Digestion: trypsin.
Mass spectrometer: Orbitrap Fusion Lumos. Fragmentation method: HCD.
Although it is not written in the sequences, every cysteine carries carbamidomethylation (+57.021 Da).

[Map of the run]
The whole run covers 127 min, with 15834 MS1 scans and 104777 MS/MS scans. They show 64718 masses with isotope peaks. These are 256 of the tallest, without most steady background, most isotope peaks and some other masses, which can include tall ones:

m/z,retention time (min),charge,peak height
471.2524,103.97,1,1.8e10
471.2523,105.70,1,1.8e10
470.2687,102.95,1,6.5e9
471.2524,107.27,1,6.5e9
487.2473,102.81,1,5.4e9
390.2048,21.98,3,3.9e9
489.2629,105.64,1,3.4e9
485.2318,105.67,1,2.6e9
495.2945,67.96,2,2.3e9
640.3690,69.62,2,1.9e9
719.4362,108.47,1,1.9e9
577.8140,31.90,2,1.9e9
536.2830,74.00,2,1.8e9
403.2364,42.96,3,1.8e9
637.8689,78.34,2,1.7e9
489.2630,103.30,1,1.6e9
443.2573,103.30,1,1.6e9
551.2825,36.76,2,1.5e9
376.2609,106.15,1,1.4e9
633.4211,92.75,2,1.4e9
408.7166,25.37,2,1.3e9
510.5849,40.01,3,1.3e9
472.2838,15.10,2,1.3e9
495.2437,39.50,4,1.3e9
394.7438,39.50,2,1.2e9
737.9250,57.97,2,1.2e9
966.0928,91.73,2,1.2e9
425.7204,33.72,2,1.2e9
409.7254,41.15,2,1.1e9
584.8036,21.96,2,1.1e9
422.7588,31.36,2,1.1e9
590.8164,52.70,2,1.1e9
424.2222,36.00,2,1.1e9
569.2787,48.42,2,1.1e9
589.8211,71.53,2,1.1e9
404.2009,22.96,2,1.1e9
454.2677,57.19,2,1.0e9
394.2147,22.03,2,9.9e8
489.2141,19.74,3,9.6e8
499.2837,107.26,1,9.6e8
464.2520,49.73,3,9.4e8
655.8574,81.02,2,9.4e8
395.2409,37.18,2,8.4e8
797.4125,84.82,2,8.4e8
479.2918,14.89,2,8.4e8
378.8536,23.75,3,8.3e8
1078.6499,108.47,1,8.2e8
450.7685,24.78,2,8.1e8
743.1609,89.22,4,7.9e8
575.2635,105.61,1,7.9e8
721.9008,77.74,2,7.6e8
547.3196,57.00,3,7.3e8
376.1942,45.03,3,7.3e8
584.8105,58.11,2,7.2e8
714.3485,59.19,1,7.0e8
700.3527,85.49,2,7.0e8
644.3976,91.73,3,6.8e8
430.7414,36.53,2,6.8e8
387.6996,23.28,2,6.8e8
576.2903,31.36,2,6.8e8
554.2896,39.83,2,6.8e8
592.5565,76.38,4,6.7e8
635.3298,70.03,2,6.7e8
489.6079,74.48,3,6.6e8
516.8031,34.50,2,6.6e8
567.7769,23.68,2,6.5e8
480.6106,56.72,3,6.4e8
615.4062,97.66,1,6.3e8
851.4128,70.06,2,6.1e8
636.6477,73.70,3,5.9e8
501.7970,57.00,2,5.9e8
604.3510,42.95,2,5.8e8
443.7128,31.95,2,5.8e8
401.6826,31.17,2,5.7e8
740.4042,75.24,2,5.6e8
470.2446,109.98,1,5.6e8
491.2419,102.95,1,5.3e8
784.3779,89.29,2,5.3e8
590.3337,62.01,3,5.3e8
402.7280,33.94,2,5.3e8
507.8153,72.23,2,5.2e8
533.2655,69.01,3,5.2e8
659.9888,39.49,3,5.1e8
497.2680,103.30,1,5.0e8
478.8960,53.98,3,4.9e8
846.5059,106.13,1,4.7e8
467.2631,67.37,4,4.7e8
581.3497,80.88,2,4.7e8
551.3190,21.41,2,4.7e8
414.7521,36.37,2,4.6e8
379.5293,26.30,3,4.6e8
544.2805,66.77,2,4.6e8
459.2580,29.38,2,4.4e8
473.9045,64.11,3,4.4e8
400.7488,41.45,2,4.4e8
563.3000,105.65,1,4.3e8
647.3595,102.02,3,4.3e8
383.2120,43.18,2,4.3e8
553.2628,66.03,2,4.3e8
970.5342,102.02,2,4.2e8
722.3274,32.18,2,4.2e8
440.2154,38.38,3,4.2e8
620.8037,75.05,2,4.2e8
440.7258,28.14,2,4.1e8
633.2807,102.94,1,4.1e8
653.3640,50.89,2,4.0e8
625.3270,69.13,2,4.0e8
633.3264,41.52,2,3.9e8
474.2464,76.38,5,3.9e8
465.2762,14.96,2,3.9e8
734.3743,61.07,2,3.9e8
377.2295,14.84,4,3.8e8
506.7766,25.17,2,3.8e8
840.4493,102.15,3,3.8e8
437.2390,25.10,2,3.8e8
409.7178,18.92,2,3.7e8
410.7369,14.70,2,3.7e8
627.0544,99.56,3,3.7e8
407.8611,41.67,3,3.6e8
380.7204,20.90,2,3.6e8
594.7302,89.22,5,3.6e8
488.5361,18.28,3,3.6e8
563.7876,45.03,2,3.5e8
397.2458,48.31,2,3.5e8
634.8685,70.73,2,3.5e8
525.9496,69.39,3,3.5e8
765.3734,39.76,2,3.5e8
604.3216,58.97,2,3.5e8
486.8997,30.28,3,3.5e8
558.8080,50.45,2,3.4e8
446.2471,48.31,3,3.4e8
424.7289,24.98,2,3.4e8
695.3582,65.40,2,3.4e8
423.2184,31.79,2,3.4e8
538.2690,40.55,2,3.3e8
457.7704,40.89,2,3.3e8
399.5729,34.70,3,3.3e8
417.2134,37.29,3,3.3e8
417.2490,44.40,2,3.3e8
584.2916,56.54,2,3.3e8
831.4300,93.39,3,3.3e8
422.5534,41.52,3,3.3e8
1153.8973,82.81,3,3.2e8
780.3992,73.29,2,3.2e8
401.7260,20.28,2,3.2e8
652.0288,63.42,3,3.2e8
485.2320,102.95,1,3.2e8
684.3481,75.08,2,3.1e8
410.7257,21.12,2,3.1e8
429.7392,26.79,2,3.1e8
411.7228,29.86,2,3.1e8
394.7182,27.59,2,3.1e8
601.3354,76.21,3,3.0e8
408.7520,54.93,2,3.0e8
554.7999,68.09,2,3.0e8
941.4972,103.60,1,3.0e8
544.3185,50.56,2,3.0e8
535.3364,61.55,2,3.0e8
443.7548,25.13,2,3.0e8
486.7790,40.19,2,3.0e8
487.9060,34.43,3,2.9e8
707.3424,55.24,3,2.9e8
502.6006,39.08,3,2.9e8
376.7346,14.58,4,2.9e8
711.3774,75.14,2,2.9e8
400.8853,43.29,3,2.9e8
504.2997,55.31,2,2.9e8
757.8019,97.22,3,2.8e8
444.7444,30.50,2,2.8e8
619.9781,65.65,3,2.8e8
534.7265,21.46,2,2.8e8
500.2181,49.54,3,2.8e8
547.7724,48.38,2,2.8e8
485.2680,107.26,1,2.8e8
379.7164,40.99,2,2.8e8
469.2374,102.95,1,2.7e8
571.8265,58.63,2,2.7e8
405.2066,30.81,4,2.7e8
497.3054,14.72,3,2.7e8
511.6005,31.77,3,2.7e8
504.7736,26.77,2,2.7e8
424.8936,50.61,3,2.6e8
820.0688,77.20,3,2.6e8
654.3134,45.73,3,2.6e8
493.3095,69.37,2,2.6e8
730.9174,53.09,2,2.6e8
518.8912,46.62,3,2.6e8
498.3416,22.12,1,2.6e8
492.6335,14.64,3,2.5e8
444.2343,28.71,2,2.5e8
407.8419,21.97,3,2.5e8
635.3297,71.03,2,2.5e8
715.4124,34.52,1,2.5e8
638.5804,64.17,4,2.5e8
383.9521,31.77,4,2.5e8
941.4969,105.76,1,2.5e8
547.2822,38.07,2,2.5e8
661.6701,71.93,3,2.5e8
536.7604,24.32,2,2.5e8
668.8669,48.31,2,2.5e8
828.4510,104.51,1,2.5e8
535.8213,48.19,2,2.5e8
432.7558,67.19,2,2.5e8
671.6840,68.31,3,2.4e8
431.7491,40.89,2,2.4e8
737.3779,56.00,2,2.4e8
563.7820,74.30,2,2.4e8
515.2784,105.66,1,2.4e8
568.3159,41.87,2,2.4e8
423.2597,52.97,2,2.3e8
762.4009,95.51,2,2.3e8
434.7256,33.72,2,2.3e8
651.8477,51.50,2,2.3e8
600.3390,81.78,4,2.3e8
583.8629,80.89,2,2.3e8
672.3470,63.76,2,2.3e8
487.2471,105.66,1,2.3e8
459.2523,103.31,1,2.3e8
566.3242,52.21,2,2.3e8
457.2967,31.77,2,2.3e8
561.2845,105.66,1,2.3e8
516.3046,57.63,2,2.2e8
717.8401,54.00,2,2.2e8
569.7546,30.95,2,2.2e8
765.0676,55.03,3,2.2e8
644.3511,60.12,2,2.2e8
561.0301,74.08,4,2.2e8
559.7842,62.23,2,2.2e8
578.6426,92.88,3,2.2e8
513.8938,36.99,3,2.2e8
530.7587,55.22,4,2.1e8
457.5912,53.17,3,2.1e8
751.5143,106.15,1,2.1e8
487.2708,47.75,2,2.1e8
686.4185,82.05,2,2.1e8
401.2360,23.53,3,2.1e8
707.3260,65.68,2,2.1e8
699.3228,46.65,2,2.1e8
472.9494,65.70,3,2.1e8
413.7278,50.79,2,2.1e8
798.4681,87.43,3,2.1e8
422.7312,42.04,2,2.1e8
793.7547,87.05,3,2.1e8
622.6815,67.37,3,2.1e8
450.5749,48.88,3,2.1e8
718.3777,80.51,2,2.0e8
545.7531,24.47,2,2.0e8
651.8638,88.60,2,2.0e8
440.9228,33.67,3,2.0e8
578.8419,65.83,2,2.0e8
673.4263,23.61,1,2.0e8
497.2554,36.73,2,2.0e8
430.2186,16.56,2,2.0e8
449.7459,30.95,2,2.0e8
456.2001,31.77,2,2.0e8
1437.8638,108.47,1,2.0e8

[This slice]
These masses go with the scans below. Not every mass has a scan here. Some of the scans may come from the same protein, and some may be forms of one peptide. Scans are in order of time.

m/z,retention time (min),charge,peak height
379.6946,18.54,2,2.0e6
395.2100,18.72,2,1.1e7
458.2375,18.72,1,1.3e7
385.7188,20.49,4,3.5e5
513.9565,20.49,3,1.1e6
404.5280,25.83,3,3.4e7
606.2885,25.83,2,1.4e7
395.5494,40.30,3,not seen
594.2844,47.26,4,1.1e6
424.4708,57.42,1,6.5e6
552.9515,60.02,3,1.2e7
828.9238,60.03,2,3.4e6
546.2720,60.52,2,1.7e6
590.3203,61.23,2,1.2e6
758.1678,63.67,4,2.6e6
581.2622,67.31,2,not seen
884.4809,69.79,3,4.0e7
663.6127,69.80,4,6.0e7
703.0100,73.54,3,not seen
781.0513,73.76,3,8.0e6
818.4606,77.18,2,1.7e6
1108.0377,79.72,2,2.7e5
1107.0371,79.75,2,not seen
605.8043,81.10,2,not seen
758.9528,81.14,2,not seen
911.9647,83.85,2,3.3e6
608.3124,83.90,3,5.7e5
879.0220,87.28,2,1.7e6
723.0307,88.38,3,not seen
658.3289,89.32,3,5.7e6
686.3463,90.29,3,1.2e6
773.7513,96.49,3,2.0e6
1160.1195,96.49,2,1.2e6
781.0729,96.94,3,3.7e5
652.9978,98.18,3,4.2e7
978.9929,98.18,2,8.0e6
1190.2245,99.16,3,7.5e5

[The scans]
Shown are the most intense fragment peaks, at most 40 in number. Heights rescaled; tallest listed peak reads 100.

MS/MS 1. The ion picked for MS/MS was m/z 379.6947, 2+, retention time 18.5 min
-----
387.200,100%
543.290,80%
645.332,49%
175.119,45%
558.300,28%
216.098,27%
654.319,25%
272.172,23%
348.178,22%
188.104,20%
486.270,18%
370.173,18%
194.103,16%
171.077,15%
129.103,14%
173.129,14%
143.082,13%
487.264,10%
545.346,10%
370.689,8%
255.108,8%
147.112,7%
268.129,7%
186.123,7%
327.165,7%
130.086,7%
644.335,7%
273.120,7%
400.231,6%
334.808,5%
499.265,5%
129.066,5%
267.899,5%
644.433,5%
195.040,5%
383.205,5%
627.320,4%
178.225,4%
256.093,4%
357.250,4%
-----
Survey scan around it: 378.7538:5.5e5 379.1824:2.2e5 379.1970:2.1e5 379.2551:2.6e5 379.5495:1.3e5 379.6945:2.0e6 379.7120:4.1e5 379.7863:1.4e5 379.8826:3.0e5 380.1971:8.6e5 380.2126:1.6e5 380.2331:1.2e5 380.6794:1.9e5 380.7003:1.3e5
ID: NTGVPDR
Confidence: 0.99
Alternatives: n/a
Peak assignments:
175.12 y1
188.10 a2
216.10 b2
255.11 b3-H2O
256.09 b3-NH3
273.12 b3
370.17 y3-NH3
370.69 parent-H2O++
387.20 y3
486.27 y4
543.29 y5
644.34 y6

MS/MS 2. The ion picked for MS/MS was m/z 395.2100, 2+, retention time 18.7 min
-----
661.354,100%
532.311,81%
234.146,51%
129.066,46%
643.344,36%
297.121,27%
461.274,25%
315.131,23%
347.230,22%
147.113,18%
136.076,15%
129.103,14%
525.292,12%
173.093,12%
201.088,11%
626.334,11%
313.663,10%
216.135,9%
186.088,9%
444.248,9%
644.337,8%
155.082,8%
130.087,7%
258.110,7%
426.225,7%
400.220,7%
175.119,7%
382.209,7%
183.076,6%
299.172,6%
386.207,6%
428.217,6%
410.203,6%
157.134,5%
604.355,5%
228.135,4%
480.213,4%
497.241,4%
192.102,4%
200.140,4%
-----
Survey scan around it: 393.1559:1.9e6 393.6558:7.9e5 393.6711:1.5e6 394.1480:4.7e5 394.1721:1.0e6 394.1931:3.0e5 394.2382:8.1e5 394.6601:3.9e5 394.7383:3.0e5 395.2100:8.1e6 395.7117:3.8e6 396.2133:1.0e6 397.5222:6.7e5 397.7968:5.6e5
ID: QEAVSQK
Confidence: 0.85
Alternatives: QEAEKGK (0.05)
Different peptides fit this precursor.
Peak assignments (top candidate):
129.10 y1-H2O
130.09 y1-NH3
147.11 y1
173.09 int(EA-CO)
183.08 int(EA-H2O)
201.09 int(EA)
258.11 b2
386.21 parent-H2O++
400.22 a4
410.20 b4-H2O
428.22 b4
444.25 y4-NH3
461.27 y4
497.24 b5-H2O
532.31 y5
643.34 y6-H2O
661.35 y6

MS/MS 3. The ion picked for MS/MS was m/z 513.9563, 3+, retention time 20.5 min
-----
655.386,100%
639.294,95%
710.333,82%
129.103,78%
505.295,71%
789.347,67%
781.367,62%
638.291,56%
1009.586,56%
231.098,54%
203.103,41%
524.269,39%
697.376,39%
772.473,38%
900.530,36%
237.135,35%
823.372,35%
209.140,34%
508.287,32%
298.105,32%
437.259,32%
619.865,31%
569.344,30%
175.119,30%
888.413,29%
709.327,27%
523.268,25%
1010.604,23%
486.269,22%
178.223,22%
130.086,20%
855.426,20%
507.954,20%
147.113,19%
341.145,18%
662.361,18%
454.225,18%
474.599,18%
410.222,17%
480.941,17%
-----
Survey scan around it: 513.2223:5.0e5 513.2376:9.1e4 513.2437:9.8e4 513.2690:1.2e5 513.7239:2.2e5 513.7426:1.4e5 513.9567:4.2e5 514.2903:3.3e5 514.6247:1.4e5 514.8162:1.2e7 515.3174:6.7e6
ID: TEATKPVAARPEAAK
Confidence: 0.90
Alternatives: n/a
Peak assignments:
129.10 y1-H2O
130.09 y1-NH3
147.11 y1
203.10 a2
231.10 b2
437.26 y13+++
505.30 y10++
507.95 parent-H2O+++
508.29 parent-NH3+++
569.34 y11++
619.87 y12++
655.39 y13++
697.38 b14++
1009.59 y10

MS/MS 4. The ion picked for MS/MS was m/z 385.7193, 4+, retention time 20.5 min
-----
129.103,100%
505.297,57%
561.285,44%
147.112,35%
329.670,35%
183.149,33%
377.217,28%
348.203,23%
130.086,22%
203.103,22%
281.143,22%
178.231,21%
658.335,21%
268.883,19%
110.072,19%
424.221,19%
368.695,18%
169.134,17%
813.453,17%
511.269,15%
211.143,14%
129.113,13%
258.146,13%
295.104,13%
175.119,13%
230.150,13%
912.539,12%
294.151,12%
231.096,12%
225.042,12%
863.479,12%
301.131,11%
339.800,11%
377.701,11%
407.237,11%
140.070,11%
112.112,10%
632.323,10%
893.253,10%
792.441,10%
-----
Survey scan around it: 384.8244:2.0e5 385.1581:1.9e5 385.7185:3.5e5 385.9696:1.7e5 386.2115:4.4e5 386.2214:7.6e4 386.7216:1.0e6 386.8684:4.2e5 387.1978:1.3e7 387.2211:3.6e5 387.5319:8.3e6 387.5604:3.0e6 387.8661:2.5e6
The same neutral mass as scan 3, in a different charge state and at about the same time. Recurring here: scan 3's b2, y1 and y10++.
ID: TEATKPVAARPEAAK
Confidence: 0.90
Alternatives: n/a
Peak assignments:
129.10 y1-H2O
129.11 imm. R
130.09 y1-NH3
147.11 y1
203.10 a2
231.10 b2
258.15 y5++
407.24 y8++
505.30 y10++
813.45 y8
912.54 y9

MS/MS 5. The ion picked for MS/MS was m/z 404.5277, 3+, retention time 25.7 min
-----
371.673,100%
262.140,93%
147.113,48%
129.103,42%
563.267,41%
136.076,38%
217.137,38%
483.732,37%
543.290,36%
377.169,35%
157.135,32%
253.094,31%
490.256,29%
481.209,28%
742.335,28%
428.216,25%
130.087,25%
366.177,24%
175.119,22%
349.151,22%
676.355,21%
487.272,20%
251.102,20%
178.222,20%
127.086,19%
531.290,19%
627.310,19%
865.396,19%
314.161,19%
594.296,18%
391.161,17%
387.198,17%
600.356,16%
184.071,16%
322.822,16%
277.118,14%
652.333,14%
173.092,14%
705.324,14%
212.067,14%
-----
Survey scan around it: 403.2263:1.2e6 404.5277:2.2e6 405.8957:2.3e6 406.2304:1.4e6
ID: NNQIDHIDDK
Confidence: 0.99
Alternatives: n/a
Peak assignments:
129.10 y1-H2O
130.09 y1-NH3
147.11 y1
212.07 b2-NH3
253.09 int(DH)
262.14 y2
314.16 y5++
366.18 int(IDH)
371.67 y6++
377.17 y3
428.22 y7++
481.21 int(DHID)
483.73 y8-NH3++
490.26 y4
627.31 y5
742.34 y6

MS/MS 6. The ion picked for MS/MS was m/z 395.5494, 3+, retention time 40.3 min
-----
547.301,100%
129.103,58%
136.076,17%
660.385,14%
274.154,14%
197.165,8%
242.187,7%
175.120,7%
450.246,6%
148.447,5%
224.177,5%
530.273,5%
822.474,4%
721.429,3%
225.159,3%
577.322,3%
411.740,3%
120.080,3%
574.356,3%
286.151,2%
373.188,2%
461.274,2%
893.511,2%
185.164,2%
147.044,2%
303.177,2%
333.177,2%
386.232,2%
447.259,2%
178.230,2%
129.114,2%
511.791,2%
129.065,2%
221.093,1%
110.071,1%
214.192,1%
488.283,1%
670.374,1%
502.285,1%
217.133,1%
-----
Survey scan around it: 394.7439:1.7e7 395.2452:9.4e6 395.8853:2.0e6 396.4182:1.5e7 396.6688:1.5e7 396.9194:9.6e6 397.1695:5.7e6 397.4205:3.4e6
ID: YGAATFIKGEK
Confidence: 0.90
Alternatives: n/a
Peak assignments:
120.08 imm. F
129.10 y1-H2O
136.08 imm. Y
221.09 b2
333.18 y3
411.74 y7++
447.26 y8++
461.27 y4
502.29 y10-H2O++
574.36 y5
721.43 y6
822.47 y7
893.51 y8

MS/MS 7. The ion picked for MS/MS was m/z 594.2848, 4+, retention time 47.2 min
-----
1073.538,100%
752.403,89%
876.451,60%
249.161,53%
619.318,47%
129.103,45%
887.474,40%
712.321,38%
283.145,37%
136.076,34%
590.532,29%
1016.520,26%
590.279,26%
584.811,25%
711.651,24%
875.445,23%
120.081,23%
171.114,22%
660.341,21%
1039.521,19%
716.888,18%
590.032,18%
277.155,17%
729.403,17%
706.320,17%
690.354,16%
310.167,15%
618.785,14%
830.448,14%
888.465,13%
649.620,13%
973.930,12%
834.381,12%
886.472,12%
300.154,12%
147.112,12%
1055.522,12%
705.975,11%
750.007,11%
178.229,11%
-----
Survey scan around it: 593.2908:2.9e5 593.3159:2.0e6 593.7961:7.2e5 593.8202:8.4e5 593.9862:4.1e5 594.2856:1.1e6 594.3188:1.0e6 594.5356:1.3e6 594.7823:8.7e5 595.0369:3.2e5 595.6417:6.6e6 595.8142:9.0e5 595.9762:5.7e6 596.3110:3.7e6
ID: KIWDTVEEHDIGCTAGSGKDR
Confidence: 0.90
Alternatives: n/a
Peak assignments:
310.17 y6++
590.03 parent-NH3++++
590.28 parent-NH3++++ isotope
590.53 parent-NH3++++ 2nd isotope
618.79 y12++
619.32 y6
649.62 y18+++
690.35 y7
711.65 y19+++
834.38 b14-NH3++
973.93 y18++

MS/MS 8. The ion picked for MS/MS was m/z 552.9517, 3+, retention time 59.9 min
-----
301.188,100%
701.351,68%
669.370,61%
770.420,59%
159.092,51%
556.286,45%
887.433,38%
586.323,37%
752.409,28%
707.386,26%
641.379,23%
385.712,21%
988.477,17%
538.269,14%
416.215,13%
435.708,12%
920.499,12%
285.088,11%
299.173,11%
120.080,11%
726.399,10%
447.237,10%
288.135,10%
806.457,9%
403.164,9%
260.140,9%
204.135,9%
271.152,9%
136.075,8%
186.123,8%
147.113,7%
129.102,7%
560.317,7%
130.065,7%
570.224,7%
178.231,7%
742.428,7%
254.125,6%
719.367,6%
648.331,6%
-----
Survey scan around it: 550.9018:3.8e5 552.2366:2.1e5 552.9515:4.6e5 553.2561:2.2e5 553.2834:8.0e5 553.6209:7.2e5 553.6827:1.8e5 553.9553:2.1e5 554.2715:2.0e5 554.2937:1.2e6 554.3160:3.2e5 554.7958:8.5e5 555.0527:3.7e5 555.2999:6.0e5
ID: NRPTSITWDGLDPGK
Confidence: 0.99
Alternatives: n/a
Peak assignments:
129.10 y1-H2O
147.11 y1
159.09 imm. W
186.12 y2-H2O
204.14 y2
254.13 b2-NH3
260.14 int(TW-CO)
271.15 b2
288.14 int(TW)
301.19 y3
385.71 b7++
403.16 int(TWD)
416.22 y4
435.71 y8-NH3++
538.27 b5-H2O
556.29 b5
586.32 y6
641.38 a6
669.37 b6
701.35 y7
742.43 a7
752.41 b7-H2O
770.42 b7
887.43 y8
988.48 y9

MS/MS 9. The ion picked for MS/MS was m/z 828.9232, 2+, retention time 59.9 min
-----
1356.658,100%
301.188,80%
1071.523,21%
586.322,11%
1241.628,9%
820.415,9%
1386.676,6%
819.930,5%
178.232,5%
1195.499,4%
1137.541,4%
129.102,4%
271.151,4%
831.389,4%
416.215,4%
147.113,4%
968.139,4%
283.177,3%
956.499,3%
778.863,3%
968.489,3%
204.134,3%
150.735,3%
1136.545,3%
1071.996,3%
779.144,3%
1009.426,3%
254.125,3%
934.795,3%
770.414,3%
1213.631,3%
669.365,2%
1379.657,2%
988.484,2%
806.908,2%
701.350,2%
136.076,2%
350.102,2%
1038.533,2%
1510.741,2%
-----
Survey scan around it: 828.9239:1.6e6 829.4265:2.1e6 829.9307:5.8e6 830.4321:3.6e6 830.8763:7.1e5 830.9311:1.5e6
The same neutral mass as scan 8, in a different charge state and at about the same time. Shared peaks include scan 8's b7, y1, y2, y3, y4, y6, y7 and y9.
ID: NRPTSITWDGLDPGK
Confidence: 0.99
Alternatives: n/a
Peak assignments:
129.10 y1-H2O
147.11 y1
204.13 y2
254.13 b2-NH3
271.15 b2
283.18 y3-H2O
301.19 y3
416.22 y4
586.32 y6
669.37 b6
701.35 y7
770.41 b7
819.93 parent-H2O++
820.42 parent-NH3++
956.50 b8
988.48 y9
1071.52 b9
1213.63 a11
1241.63 b11
1356.66 b12
1386.68 y13
1510.74 b14

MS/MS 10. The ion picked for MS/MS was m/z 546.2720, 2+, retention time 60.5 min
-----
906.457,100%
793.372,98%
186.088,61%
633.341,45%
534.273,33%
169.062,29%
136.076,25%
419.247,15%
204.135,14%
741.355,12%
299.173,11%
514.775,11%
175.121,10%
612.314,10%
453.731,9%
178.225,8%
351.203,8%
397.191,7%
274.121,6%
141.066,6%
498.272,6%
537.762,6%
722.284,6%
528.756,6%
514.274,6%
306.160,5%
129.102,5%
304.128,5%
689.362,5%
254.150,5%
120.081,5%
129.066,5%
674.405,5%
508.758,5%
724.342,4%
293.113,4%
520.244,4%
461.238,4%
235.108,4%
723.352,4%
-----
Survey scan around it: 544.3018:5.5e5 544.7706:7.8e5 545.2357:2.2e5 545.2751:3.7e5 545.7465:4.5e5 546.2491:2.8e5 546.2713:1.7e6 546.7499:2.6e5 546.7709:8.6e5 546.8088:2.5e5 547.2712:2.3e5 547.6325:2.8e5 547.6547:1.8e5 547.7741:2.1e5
ID: GQLCVDLMR
Confidence: 0.99
Alternatives: n/a
Peak assignments:
169.06 b2-NH3
175.12 y1
186.09 b2
274.12 int(LC)
299.17 b3
306.16 y2
397.19 y6++
419.25 y3
453.73 y7++
508.76 y8-H2O++
534.27 y4
537.76 parent-NH3++
633.34 y5
793.37 y6
906.46 y7
Likely co-fragmented peptide: EGYENFFGK [z=2] - y2 204.14, y3 351.20, y4 498.27, y5 612.31, y6 741.36

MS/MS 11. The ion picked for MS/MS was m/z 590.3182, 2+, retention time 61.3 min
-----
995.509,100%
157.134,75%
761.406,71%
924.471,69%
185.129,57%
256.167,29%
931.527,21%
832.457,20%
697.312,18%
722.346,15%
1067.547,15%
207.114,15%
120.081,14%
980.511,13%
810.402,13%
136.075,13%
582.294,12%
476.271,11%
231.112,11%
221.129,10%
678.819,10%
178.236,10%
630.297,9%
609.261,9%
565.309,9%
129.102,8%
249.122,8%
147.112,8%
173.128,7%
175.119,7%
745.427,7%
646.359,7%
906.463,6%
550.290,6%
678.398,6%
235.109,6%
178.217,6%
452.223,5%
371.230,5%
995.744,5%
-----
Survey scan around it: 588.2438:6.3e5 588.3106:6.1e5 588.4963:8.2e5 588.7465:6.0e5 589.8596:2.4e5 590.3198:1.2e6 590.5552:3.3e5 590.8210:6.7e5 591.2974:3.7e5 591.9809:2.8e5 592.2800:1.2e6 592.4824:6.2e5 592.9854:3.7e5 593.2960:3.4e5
ID: ALAYGDISELK
Confidence: 0.99
Alternatives: n/a
Peak assignments:
129.10 y1-H2O
136.08 imm. Y
147.11 y1
157.13 a2
185.13 b2
207.11 int(AY-CO)
235.11 int(AY)
256.17 b3
371.23 y3-H2O
476.27 y4
761.41 y7
906.46 y8-H2O
924.47 y8
995.51 y9

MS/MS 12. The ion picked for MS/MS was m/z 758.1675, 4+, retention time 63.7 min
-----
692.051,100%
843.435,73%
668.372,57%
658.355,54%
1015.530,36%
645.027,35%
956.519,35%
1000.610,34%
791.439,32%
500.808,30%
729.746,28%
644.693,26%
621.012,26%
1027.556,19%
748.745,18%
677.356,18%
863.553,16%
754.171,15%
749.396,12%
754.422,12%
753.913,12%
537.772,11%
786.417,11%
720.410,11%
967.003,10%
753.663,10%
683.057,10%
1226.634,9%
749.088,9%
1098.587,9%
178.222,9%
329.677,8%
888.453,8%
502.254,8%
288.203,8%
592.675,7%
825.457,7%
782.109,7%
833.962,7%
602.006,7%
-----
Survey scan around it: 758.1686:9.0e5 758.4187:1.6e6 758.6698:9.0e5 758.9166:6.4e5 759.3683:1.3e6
ID: RLPQLVGVHPPLQGSSHGAAAIGQPSGELR
Confidence: 0.90
Alternatives: n/a
Peak assignments:
288.20 y2
329.68 y6++
500.81 b9++
602.01 b17+++
621.01 b18+++
644.69 b19+++
645.03 b19+++ isotope
658.36 y6
668.37 b20+++
677.36 y21+++
692.05 b21+++
729.75 b22+++
748.75 b23+++
753.66 parent-H2O++++
753.91 parent-NH3++++
754.17 parent-NH3++++ isotope
754.42 parent-NH3++++ 2nd isotope
786.42 y7
791.44 b24+++
825.46 b16-NH3++
843.44 y8
863.55 b8
956.52 y9
967.00 y20++
1000.61 b9
1015.53 y21++
1027.56 y10
1098.59 y11

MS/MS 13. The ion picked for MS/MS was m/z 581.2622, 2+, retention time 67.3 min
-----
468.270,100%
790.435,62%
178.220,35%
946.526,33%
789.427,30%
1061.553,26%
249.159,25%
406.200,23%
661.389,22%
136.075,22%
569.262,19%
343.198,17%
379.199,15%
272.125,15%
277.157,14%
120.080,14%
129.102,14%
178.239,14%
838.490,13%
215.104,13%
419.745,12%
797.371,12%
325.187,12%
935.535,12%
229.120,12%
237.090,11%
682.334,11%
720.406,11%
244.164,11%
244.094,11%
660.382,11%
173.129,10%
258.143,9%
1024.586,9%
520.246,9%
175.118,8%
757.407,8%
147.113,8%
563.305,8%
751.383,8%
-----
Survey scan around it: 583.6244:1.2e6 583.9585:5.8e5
ID: YIEYLDQMS
Confidence: 0.99
Alternatives: n/a
Peak assignments:
136.08 imm. Y
237.09 y2
249.16 a2
277.16 b2
406.20 b3
569.26 b4
682.33 b5
797.37 b6

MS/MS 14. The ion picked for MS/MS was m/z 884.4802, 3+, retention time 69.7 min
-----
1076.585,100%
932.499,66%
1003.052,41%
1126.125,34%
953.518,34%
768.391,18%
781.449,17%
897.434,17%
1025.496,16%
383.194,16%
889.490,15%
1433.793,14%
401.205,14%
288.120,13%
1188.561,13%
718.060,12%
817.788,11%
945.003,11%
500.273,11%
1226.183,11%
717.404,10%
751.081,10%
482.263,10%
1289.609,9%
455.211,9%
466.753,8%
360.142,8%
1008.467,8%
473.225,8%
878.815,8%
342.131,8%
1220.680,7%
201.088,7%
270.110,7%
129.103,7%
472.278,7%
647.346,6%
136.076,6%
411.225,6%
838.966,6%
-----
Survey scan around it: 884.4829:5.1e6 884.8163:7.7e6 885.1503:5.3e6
ID: AESLVFVQTDKPIYKPGQTVQFR
Confidence: 0.99
Alternatives: n/a
Peak assignments:
136.08 imm. Y
201.09 b2
270.11 b3-H2O
288.12 b3
383.19 b4-H2O
401.21 b4
466.75 y8++
472.28 a5
482.26 b5-H2O
500.27 b5
647.35 b6
717.40 y12++
781.45 y13++
817.79 y21+++
838.97 y14++
878.82 parent-NH3+++
889.49 y15++
932.50 y8
945.00 y16-NH3++
953.52 y16++
1003.05 y17++
1076.59 y18++
1126.13 y19++
1226.18 y21++
1433.79 y12
Likely co-fragmented peptide: ETEILSGSWTEQTYQEGTQATYK [z=3] - b3 360.14, y3 411.23, b4 473.23, y7 768.39, y8 897.43, y9 1025.50, y10 1188.56, y11 1289.61

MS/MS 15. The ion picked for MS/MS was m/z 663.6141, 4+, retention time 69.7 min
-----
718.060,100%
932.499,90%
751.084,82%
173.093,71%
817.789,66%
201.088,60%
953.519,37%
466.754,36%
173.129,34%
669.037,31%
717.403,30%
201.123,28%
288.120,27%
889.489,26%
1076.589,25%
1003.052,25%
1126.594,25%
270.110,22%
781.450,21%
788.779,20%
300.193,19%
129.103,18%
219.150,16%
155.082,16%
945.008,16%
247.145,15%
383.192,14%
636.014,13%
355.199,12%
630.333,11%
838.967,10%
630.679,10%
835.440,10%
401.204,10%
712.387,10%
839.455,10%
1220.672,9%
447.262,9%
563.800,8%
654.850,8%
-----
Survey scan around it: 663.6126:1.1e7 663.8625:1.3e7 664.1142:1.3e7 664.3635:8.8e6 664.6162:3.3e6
The same neutral mass as scan 14, at another charge and at about the same time. The peaks in common include that scan's y12++, y13++, y14++, y15++, y16++, y17++, y18++ and y21+++.
ID: AESLVFVQTDKPIYKPGQTVQFR
Confidence: 0.99
Alternatives: n/a
Peak assignments:
155.08 int(PG)
173.09 a2
173.13 int(SL-CO)
201.09 b2
201.12 int(SL)
219.15 int(VF-CO)
247.15 int(VF)
270.11 b3-H2O
288.12 b3
300.19 int(SLV)
383.19 b4-H2O
401.20 b4
447.26 int(SLVF)
466.75 y8++
636.01 y16+++
669.04 y17+++
717.40 y12++
718.06 y18+++
751.08 y19+++
781.45 y13++
788.78 y20+++
817.79 y21+++
835.44 y7
838.97 y14++
889.49 y15++
932.50 y8
945.01 y16-NH3++
953.52 y16++
1003.05 y17++
1076.59 y18++

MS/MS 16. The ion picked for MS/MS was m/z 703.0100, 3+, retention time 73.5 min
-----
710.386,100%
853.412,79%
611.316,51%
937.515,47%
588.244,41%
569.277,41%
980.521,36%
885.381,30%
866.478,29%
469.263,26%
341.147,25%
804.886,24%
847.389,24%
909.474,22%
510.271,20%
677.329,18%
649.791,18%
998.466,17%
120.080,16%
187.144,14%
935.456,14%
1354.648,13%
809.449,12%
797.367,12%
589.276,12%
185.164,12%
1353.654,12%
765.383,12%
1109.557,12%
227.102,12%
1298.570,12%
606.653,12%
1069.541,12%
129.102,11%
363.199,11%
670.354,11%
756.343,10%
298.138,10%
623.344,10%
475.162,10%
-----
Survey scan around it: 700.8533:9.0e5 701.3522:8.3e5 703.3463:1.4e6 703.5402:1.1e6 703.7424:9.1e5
ID: IADCGAPAELENGVVTFSTR
Confidence: 0.99
Alternatives: n/a
Peak assignments:
120.08 imm. F
298.14 int(PAE)
363.20 y3
510.27 y4
588.24 b6
611.32 y5
710.39 y6
756.34 b8
809.45 y7
866.48 y8
885.38 b9
980.52 y9
998.47 b10
1109.56 y10
1298.57 b13

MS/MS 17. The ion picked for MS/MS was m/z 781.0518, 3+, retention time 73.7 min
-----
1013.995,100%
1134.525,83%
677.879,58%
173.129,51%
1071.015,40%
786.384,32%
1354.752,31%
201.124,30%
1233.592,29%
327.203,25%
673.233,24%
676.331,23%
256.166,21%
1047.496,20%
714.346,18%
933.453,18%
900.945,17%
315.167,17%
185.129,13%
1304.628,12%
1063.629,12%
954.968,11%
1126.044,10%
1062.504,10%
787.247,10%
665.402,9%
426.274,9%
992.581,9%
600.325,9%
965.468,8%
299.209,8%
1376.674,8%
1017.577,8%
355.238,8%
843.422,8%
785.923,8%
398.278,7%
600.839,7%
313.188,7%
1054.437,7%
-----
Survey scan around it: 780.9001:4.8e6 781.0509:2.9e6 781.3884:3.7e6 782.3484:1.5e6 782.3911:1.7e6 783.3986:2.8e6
ID: TVNPEDDTDPGHADLVLYITR
Confidence: 0.99
Alternatives: n/a
Peak assignments:
173.13 a2
201.12 b2
315.17 b3
600.84 y10++
665.40 y5
673.23 int(PEDDTD)
676.33 y18+++
677.88 y12++
714.35 y19+++
785.92 y14++
900.95 y16++
965.47 y17++
992.58 y8
1014.00 y18++
1062.50 y19-NH3++
1063.63 y9
1071.02 y19++
1354.75 y12
Likely co-fragmented peptide: LAAAVSNFGYDLYR [z=2] - b2 185.13, b3 256.17, b4 327.20, b5 426.27, y6 786.38, y7 933.45, y8 1047.50, y9 1134.53, y10 1233.59, y11 1304.63

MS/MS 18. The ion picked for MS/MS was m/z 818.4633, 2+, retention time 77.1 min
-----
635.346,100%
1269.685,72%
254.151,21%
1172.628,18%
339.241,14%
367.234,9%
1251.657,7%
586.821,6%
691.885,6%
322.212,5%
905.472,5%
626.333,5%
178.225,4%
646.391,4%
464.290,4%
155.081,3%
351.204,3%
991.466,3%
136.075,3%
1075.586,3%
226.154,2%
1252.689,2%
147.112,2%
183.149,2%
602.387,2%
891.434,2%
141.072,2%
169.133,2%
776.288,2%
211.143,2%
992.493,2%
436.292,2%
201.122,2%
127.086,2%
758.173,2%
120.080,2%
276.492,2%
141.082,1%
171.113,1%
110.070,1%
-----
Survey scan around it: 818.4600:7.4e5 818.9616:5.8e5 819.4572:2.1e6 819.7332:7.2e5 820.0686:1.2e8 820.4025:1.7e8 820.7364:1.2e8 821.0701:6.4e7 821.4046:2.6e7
ID: GPVLPPGLSGDGSLLTR
Confidence: 0.90
Alternatives: n/a
Peak assignments:
127.09 a2
155.08 b2
171.11 int(GL)
183.15 int(LP-CO)
201.12 int(LS)
211.14 int(LP)
226.15 a3
254.15 b3
339.24 a4
367.23 b4
436.29 a5
464.29 b5
586.82 y12++
626.33 y13-H2O++
635.35 y13++
646.39 y6
691.89 y14++
905.47 y9
1075.59 y11
1172.63 y12
1251.66 y13-H2O
1269.69 y13

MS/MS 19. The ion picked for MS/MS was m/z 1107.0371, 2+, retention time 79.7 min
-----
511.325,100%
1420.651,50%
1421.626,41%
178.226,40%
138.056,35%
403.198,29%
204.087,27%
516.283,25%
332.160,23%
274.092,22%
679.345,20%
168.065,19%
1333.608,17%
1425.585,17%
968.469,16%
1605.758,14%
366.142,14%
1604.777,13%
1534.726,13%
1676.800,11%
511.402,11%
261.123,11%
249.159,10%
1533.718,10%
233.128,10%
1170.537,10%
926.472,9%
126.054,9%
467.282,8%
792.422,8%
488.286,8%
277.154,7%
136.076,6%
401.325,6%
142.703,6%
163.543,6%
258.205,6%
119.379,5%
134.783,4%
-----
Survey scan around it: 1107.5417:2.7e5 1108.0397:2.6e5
ID: IYPYAAISYEDWNDPPAVK at M+1
Confidence: 0.90
Alternatives: n/a
Peak assignments:
136.08 imm. Y
249.16 a2
277.15 b2
332.16 int(PYA)
403.20 int(PYAA)
511.33 y5
516.28 int(PYAAI)
679.35 b6
792.42 b7
926.47 y8
968.47 y17++
1170.54 y10
1333.61 y11
1420.65 y12
1533.72 y13
1534.73 y13 isotope
1604.78 y14

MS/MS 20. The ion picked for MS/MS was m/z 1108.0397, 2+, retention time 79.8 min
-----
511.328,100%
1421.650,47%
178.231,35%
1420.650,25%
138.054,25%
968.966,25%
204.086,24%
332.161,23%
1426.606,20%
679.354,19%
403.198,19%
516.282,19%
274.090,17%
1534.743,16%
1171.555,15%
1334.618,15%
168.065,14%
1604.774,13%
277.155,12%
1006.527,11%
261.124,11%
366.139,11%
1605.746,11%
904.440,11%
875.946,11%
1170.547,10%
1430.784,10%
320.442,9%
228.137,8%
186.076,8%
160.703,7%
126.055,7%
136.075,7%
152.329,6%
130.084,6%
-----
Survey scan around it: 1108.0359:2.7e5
ID: IYPYAAISYEDWN(deam)DPPAVK at M+2
Confidence: 0.45
Alternatives: IYPYAAISYEDWNDPPAVK at M+3 (0.45)
The extra dalton could be deamidation or an isotope peak.
Peak assignments (top candidate):
130.08 y1-NH3
136.08 imm. Y
277.16 b2
332.16 int(PYA)
403.20 int(PYAA)
511.33 y5
516.28 int(PYAAI)
679.35 b6
968.97 y17++
1171.56 b10
1334.62 y11
1421.65 y12
1534.74 y13
1605.75 y14

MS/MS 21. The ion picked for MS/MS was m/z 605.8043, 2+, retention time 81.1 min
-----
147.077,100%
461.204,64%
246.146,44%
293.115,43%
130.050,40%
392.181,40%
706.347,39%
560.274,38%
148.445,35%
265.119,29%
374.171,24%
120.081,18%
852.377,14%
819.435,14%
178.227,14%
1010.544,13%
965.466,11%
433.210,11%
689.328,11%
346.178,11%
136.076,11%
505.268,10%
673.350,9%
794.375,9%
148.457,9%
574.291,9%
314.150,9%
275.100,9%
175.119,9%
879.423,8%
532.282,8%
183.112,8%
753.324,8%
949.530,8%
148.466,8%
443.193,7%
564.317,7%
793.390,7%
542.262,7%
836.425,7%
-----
ID: EYVLPSFEVQ
Confidence: 0.99
Alternatives: n/a
Peak assignments:
120.08 imm. F
130.05 y1-NH3
136.08 imm. Y
147.08 y1
246.15 y2
265.12 a2
293.12 b2
374.17 b3-H2O
392.18 b3
461.20 int(PSFE)
505.27 b4
560.27 int(PSFEV)
706.35 y6
819.44 y7
836.43 b7
965.47 b8

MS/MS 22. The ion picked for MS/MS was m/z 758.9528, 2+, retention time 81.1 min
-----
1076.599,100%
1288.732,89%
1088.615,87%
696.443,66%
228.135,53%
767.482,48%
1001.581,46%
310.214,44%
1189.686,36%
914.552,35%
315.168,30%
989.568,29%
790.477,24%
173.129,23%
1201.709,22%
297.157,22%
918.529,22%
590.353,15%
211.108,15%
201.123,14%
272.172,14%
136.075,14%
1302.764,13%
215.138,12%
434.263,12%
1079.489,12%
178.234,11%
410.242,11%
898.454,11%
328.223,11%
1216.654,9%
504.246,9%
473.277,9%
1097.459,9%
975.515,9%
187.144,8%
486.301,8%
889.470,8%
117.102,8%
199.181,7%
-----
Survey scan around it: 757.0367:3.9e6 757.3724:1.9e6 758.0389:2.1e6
ID: LTLLSAQSLGVSSLK
Confidence: 0.99
Alternatives: n/a
Peak assignments:
187.14 a2
215.14 b2
310.21 b3-H2O
328.22 b3
434.26 y4
590.35 y6
790.48 y8
918.53 y9
989.57 y10
1076.60 y11
1189.69 y12
1302.76 y13

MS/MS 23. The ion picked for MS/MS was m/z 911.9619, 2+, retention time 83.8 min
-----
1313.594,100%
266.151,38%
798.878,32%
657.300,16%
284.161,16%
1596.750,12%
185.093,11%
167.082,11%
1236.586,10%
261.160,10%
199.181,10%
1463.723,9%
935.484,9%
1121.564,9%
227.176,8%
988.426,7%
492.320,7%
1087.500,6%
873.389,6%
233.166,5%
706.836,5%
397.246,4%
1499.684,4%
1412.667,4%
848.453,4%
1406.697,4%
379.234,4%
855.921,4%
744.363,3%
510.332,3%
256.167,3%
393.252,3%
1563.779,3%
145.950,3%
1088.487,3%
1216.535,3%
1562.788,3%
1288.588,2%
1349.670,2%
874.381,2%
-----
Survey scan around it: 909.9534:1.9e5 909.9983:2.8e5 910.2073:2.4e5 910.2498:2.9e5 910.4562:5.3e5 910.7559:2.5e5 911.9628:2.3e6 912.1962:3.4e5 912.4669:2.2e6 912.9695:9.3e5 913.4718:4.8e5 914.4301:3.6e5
ID: ILPSVPEVDESTDFFK
Confidence: 0.99
Alternatives: n/a
Peak assignments:
167.08 int(PS-H2O)
185.09 int(PS)
199.18 a2
227.18 b2
266.15 int(PSV-H2O)
284.16 int(PSV)
393.25 b4-H2O
397.25 int(LPSV)
492.32 b5-H2O
510.33 b5
657.30 y11++
706.84 y12++
744.36 y6
798.88 y14++
873.39 y7
988.43 y8
1087.50 y9
1216.54 y10
1313.59 y11
1412.67 y12
1499.68 y13
1596.75 y14

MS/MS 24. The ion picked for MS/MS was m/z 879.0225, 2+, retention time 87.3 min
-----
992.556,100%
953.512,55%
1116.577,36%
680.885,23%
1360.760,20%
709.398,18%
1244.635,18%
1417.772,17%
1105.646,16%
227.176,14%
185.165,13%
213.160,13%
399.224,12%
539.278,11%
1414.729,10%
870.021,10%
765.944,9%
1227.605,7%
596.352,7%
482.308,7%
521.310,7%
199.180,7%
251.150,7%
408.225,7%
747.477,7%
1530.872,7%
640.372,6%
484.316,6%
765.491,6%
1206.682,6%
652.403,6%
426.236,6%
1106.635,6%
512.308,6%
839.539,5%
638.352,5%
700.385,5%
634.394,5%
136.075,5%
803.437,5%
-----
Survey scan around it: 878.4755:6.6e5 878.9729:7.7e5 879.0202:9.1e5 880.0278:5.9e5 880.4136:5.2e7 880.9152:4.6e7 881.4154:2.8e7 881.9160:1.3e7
ID: ILLGPGTLPALDNPPIR
Confidence: 0.99
Alternatives: n/a
Peak assignments:
199.18 a2
227.18 b2
482.31 y4
596.35 y5
634.39 b7-H2O
652.40 b7
680.89 y13++
700.39 y14-H2O++
709.40 y14++
747.48 b8-H2O
765.49 b8
765.94 y15++
870.02 parent-H2O++
992.56 y9
1105.65 y10
1206.68 y11
1360.76 y13
1417.77 y14
1530.87 y15
Likely co-fragmented peptide: VLEGLQYPFAVTSFGK [z=2] - b2 213.16, b4 399.22, b5 512.31, y6 638.35, b6 640.37, b7 803.44, y9 953.51, y10 1116.58, y11 1244.64

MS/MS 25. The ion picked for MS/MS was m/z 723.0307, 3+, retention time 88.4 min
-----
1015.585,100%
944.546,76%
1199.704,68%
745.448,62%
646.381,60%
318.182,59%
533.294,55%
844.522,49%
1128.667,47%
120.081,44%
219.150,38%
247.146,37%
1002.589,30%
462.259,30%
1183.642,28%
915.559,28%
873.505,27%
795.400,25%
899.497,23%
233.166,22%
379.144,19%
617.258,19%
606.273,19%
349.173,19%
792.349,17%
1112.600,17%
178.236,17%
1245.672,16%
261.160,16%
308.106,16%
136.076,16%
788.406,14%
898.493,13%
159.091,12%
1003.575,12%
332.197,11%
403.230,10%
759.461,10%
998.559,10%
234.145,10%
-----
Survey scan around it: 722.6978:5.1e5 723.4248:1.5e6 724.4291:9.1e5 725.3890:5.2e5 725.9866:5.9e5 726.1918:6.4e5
ID: FCALNWEDQSAVVLATVDK at M+1
Confidence: 0.90
Alternatives: n/a
Peak assignments:
120.08 imm. F
159.09 imm. W
308.11 b2
379.14 b3
462.26 y4
533.29 y5
606.27 b5
646.38 y6
745.45 y7
792.35 b6
844.52 y8
915.56 y9
1002.59 y10
1245.67 y12

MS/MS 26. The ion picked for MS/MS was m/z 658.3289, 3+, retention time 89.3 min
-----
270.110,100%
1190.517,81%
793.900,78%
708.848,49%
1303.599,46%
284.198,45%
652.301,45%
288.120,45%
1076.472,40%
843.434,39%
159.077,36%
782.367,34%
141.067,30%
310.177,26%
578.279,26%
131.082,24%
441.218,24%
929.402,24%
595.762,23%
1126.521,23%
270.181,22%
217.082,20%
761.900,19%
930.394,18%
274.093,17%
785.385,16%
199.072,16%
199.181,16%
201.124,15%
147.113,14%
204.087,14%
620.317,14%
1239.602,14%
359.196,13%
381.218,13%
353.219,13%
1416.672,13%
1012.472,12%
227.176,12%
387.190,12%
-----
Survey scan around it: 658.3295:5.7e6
ID: ASEVGLLLNFM(ox)GFHMYK
Confidence: 0.99
Alternatives: n/a
Peak assignments:
131.08 a2
141.07 b2-H2O
147.11 y1
159.08 b2
199.07 int(SE-H2O)
199.18 int(LL-CO)
217.08 int(SE)
227.18 int(LL)
270.11 b3-H2O
270.18 int(VGL)
284.20 int(GLL)
288.12 b3
310.18 y2
359.20 a4
387.19 b4
441.22 y3
578.28 y4
595.76 y9++
652.30 y10++
708.85 y11++
761.90 y13-CH4SO++
782.37 y6
785.39 y13-NH3++
793.90 y13++
843.43 y14++
929.40 y7
1012.47 y8-CH4SO
1076.47 y8
1126.52 y9-CH4SO
1190.52 y9
1239.60 y10-CH4SO
1303.60 y10

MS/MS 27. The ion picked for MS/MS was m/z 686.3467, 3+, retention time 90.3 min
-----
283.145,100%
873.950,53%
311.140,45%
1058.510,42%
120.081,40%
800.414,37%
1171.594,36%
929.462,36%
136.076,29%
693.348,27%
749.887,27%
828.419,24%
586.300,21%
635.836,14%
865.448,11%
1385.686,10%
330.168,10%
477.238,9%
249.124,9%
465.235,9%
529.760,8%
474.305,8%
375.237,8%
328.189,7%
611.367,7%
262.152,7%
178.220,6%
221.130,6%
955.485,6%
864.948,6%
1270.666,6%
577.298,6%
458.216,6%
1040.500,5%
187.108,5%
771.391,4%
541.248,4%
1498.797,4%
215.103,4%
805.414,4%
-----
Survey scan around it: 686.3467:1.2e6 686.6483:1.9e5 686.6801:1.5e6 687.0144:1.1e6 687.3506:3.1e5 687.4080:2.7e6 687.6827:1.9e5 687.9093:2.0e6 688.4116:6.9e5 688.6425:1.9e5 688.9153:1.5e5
ID: FYFTLDVLETGCHVLSR
Confidence: 0.99
Alternatives: n/a
Peak assignments:
120.08 imm. F
136.08 imm. Y
187.11 int(DV-CO)
215.10 int(DV)
221.13 int(FT-CO)
249.12 int(FT)
262.15 y2
283.15 a2
311.14 b2
328.19 int(LDV)
330.17 int(TLD)
375.24 y3
465.24 y8++
474.31 y4
477.24 int(FTLD)
529.76 y9++
541.25 b4-H2O
577.30 y10-H2O++
586.30 y10++
611.37 y5
635.84 y11++
693.35 y12++
749.89 y13++
771.39 y6
800.41 y14++
828.42 y7
864.95 y15-H2O++
865.45 y15-H2O++ isotope
873.95 y15++
929.46 y8
955.49 y16++
1040.50 y9-H2O
1058.51 y9
1171.59 y10
1270.67 y11
1385.69 y12

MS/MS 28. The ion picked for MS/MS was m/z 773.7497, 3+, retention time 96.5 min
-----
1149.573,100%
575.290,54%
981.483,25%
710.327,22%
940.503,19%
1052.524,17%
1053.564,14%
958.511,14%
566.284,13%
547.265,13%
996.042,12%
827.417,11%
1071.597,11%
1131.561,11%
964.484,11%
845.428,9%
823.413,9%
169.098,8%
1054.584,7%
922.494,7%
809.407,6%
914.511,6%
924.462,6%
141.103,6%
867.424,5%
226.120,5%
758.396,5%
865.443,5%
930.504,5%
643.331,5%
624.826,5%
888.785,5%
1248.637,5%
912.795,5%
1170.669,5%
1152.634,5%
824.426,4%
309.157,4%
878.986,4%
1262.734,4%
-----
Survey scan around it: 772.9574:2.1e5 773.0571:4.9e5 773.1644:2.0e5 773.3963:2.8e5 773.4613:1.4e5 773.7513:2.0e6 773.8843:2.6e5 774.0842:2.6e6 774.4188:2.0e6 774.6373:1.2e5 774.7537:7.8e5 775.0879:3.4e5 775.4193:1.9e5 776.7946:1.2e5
ID: LSLTLDDSLLVPAGTLYGWER
Confidence: 0.99
Alternatives: n/a
Peak assignments:
141.10 int(PA-CO)
169.10 int(PA)
226.12 int(PAG)
547.27 y4
566.28 y10-H2O++
575.29 y10++
624.83 y11++
710.33 y5
758.40 b7
823.41 y6
827.42 b8-H2O
845.43 b8
924.46 y7
940.50 b9-H2O
958.51 b9
981.48 y8
1052.52 y9
1071.60 b10
1131.56 y10-H2O
1149.57 y10
1170.67 b11
1248.64 y11

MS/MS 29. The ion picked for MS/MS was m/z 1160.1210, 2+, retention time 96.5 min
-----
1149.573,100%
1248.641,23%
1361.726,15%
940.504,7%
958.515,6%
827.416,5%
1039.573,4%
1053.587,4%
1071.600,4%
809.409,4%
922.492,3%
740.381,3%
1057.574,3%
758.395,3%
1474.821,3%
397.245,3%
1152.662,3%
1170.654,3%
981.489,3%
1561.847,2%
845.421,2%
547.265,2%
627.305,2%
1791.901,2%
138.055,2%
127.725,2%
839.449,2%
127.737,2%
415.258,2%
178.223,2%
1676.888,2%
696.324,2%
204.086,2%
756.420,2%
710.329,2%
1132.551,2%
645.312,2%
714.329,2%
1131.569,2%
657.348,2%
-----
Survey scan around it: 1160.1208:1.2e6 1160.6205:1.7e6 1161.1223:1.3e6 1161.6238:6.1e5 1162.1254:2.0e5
The same neutral mass as scan 28, in a different charge state and at about the same time. Recurring here: scan 28's b9, b10, b11, y4, y5, y8, y10 and y11.
ID: LSLTLDDSLLVPAGTLYGWER
Confidence: 0.99
Alternatives: n/a
Peak assignments:
397.25 b4-H2O
415.26 b4
547.27 y4
710.33 y5
740.38 b7-H2O
758.40 b7
827.42 b8-H2O
845.42 b8
940.50 b9-H2O
958.52 b9
981.49 y8
1053.59 b10-H2O
1071.60 b10
1131.57 y10-H2O
1132.55 y10-NH3
1149.57 y10
1152.66 b11-H2O
1170.65 b11
1248.64 y11
1361.73 y12
1474.82 y13
1561.85 y14
1676.89 y15
1791.90 y16

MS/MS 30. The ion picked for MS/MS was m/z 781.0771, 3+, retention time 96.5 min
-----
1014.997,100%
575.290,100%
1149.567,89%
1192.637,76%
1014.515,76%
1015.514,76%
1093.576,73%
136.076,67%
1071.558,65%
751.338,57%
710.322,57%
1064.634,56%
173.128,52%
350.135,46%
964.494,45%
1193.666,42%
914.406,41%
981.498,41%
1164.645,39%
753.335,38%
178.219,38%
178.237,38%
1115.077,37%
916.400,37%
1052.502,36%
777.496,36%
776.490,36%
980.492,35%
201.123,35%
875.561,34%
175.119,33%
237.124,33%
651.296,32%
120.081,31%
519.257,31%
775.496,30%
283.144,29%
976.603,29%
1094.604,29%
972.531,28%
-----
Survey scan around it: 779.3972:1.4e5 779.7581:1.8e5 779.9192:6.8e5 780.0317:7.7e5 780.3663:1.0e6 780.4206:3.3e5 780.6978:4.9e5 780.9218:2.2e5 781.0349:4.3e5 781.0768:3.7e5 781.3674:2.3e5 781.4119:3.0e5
ID: LSLTLDDSLLVPAGTLYGWER with a sodium ion in place of a proton (+21.982 Da); the site is not settled
Confidence: 0.40
Alternatives: n/a
Peak assignments:
136.08 imm. Y
173.13 a2
175.12 y1
201.12 b2
575.29 y10++
710.32 y5
980.49 b9
981.50 b9 isotope
1014.52 y18++
1052.50 y9
1093.58 b10
1149.57 y10
1164.65 a11
1192.64 b11

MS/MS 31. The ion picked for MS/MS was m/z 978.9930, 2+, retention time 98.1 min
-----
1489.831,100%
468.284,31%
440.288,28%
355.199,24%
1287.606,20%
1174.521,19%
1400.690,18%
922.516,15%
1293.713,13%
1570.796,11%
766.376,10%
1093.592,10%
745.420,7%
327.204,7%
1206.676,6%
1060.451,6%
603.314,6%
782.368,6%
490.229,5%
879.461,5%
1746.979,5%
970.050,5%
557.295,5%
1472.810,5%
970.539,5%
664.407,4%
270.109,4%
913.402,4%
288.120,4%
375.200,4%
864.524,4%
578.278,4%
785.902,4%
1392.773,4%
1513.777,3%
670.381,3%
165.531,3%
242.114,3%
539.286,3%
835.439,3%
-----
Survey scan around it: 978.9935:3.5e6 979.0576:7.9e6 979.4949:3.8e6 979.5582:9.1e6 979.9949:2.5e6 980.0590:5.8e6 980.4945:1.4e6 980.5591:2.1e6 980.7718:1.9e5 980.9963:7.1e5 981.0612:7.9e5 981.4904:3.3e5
Against scan 26, the neutral mass is about 15.99 Da lighter. Recurring here: that scan's b3, y4 and y6. Shifted by that mass, divided by the ion's charge: scan 26's y7 to 913.40, y9 to 1174.52, y10 to 1287.61, y13++ to 785.90, y14++ to 835.44.
ID: ASEVGLLLNFMGFHMYK
Confidence: 0.99
Alternatives: n/a
Peak assignments:
270.11 b3-H2O
288.12 b3
539.29 b6-H2O
557.30 b6
578.28 y4
670.38 b7
782.37 y6
785.90 y13++
835.44 y14++
913.40 y7
1174.52 y9
1287.61 y10
1400.69 y11
1513.78 y12
1570.80 y13
Likely co-fragmented peptide: LPSGLPVSLLTLYLDNNK [z=2] - b4 355.20, y3 375.20, b5 468.28, y4 490.23, y5 603.31, b7 664.41, y6 766.38, b9 864.52, y7 879.46, y9 1093.59, y10 1206.68, y11 1293.71, y12 1392.77, y13 1489.83, y16 1746.98

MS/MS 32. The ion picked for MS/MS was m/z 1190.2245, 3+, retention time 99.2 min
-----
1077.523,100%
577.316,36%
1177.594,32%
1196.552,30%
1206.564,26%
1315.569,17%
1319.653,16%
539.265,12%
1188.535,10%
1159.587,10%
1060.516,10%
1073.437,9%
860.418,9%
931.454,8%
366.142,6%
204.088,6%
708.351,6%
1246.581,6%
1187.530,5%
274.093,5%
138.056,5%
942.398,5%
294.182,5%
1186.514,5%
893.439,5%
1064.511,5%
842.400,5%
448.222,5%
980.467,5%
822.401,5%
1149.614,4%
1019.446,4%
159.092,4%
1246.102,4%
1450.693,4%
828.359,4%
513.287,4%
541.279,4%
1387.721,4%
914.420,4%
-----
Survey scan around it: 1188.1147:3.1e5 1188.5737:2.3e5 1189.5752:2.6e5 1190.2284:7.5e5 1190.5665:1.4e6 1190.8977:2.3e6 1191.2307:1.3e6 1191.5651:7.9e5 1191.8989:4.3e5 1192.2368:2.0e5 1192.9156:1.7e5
ID: IGYNPDTVAFVPISGWNGDDMLEPSANMPWFK
Confidence: 0.99
Alternatives: n/a
Peak assignments:
159.09 imm. W
294.18 y2
448.22 b4
539.27 y9++
541.28 int(PISGW)
577.32 y4
708.35 y5
822.40 y6
842.40 b8-H2O
860.42 b8
893.44 y7
914.42 b9-NH3
931.45 b9
980.47 y8
1019.45 y17++
1060.52 b10-H2O
1077.52 y9
1159.59 b11-H2O
1177.59 b11
1187.53 y21-H2O++
1196.55 y21++
1206.56 y10
1319.65 y11
1387.72 b13
1450.69 y12

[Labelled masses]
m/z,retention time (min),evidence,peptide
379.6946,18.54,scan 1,NTGVPDR
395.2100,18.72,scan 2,QEAVSQK
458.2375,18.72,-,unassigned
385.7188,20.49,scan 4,TEATKPVAARPEAAK
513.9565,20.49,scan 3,TEATKPVAARPEAAK
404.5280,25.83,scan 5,NNQIDHIDDK
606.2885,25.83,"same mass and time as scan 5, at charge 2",NNQIDHIDDK
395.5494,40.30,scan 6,YGAATFIKGEK
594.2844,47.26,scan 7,KIWDTVEEHDIGCTAGSGKDR
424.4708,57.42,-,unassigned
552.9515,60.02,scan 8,NRPTSITWDGLDPGK
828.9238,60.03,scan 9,NRPTSITWDGLDPGK
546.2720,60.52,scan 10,GQLCVDLMR
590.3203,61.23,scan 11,ALAYGDISELK
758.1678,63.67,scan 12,RLPQLVGVHPPLQGSSHGAAAIGQPSGELR
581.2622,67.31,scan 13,YIEYLDQMS
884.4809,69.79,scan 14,AESLVFVQTDKPIYKPGQTVQFR
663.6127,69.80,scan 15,AESLVFVQTDKPIYKPGQTVQFR
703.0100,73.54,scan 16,IADCGAPAELENGVVTFSTR
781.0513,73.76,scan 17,TVNPEDDTDPGHADLVLYITR
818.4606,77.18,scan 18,GPVLPPGLSGDGSLLTR
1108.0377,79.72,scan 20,IYPYAAISYEDWN(deam)DPPAVK at M+2 (uncertain)
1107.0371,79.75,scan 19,IYPYAAISYEDWNDPPAVK at M+1
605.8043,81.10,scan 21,EYVLPSFEVQ
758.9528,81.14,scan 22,LTLLSAQSLGVSSLK
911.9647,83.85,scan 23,ILPSVPEVDESTDFFK
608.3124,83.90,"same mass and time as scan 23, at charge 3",ILPSVPEVDESTDFFK
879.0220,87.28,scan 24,ILLGPGTLPALDNPPIR
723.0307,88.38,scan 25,FCALNWEDQSAVVLATVDK at M+1
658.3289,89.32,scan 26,ASEVGLLLNFM(ox)GFHMYK
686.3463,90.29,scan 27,FYFTLDVLETGCHVLSR
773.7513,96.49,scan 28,LSLTLDDSLLVPAGTLYGWER
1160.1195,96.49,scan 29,LSLTLDDSLLVPAGTLYGWER
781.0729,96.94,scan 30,LSLTLDDSLLVPAGTLYGWER with a sodium ion in place of a proton (+21.982 Da); the site is not settled (only a guess)
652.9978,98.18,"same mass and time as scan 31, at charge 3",ASEVGLLLNFMGFHMYK
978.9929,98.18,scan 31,ASEVGLLLNFMGFHMYK
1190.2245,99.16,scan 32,IGYNPDTVAFVPISGWNGDDMLEPSANMPWFK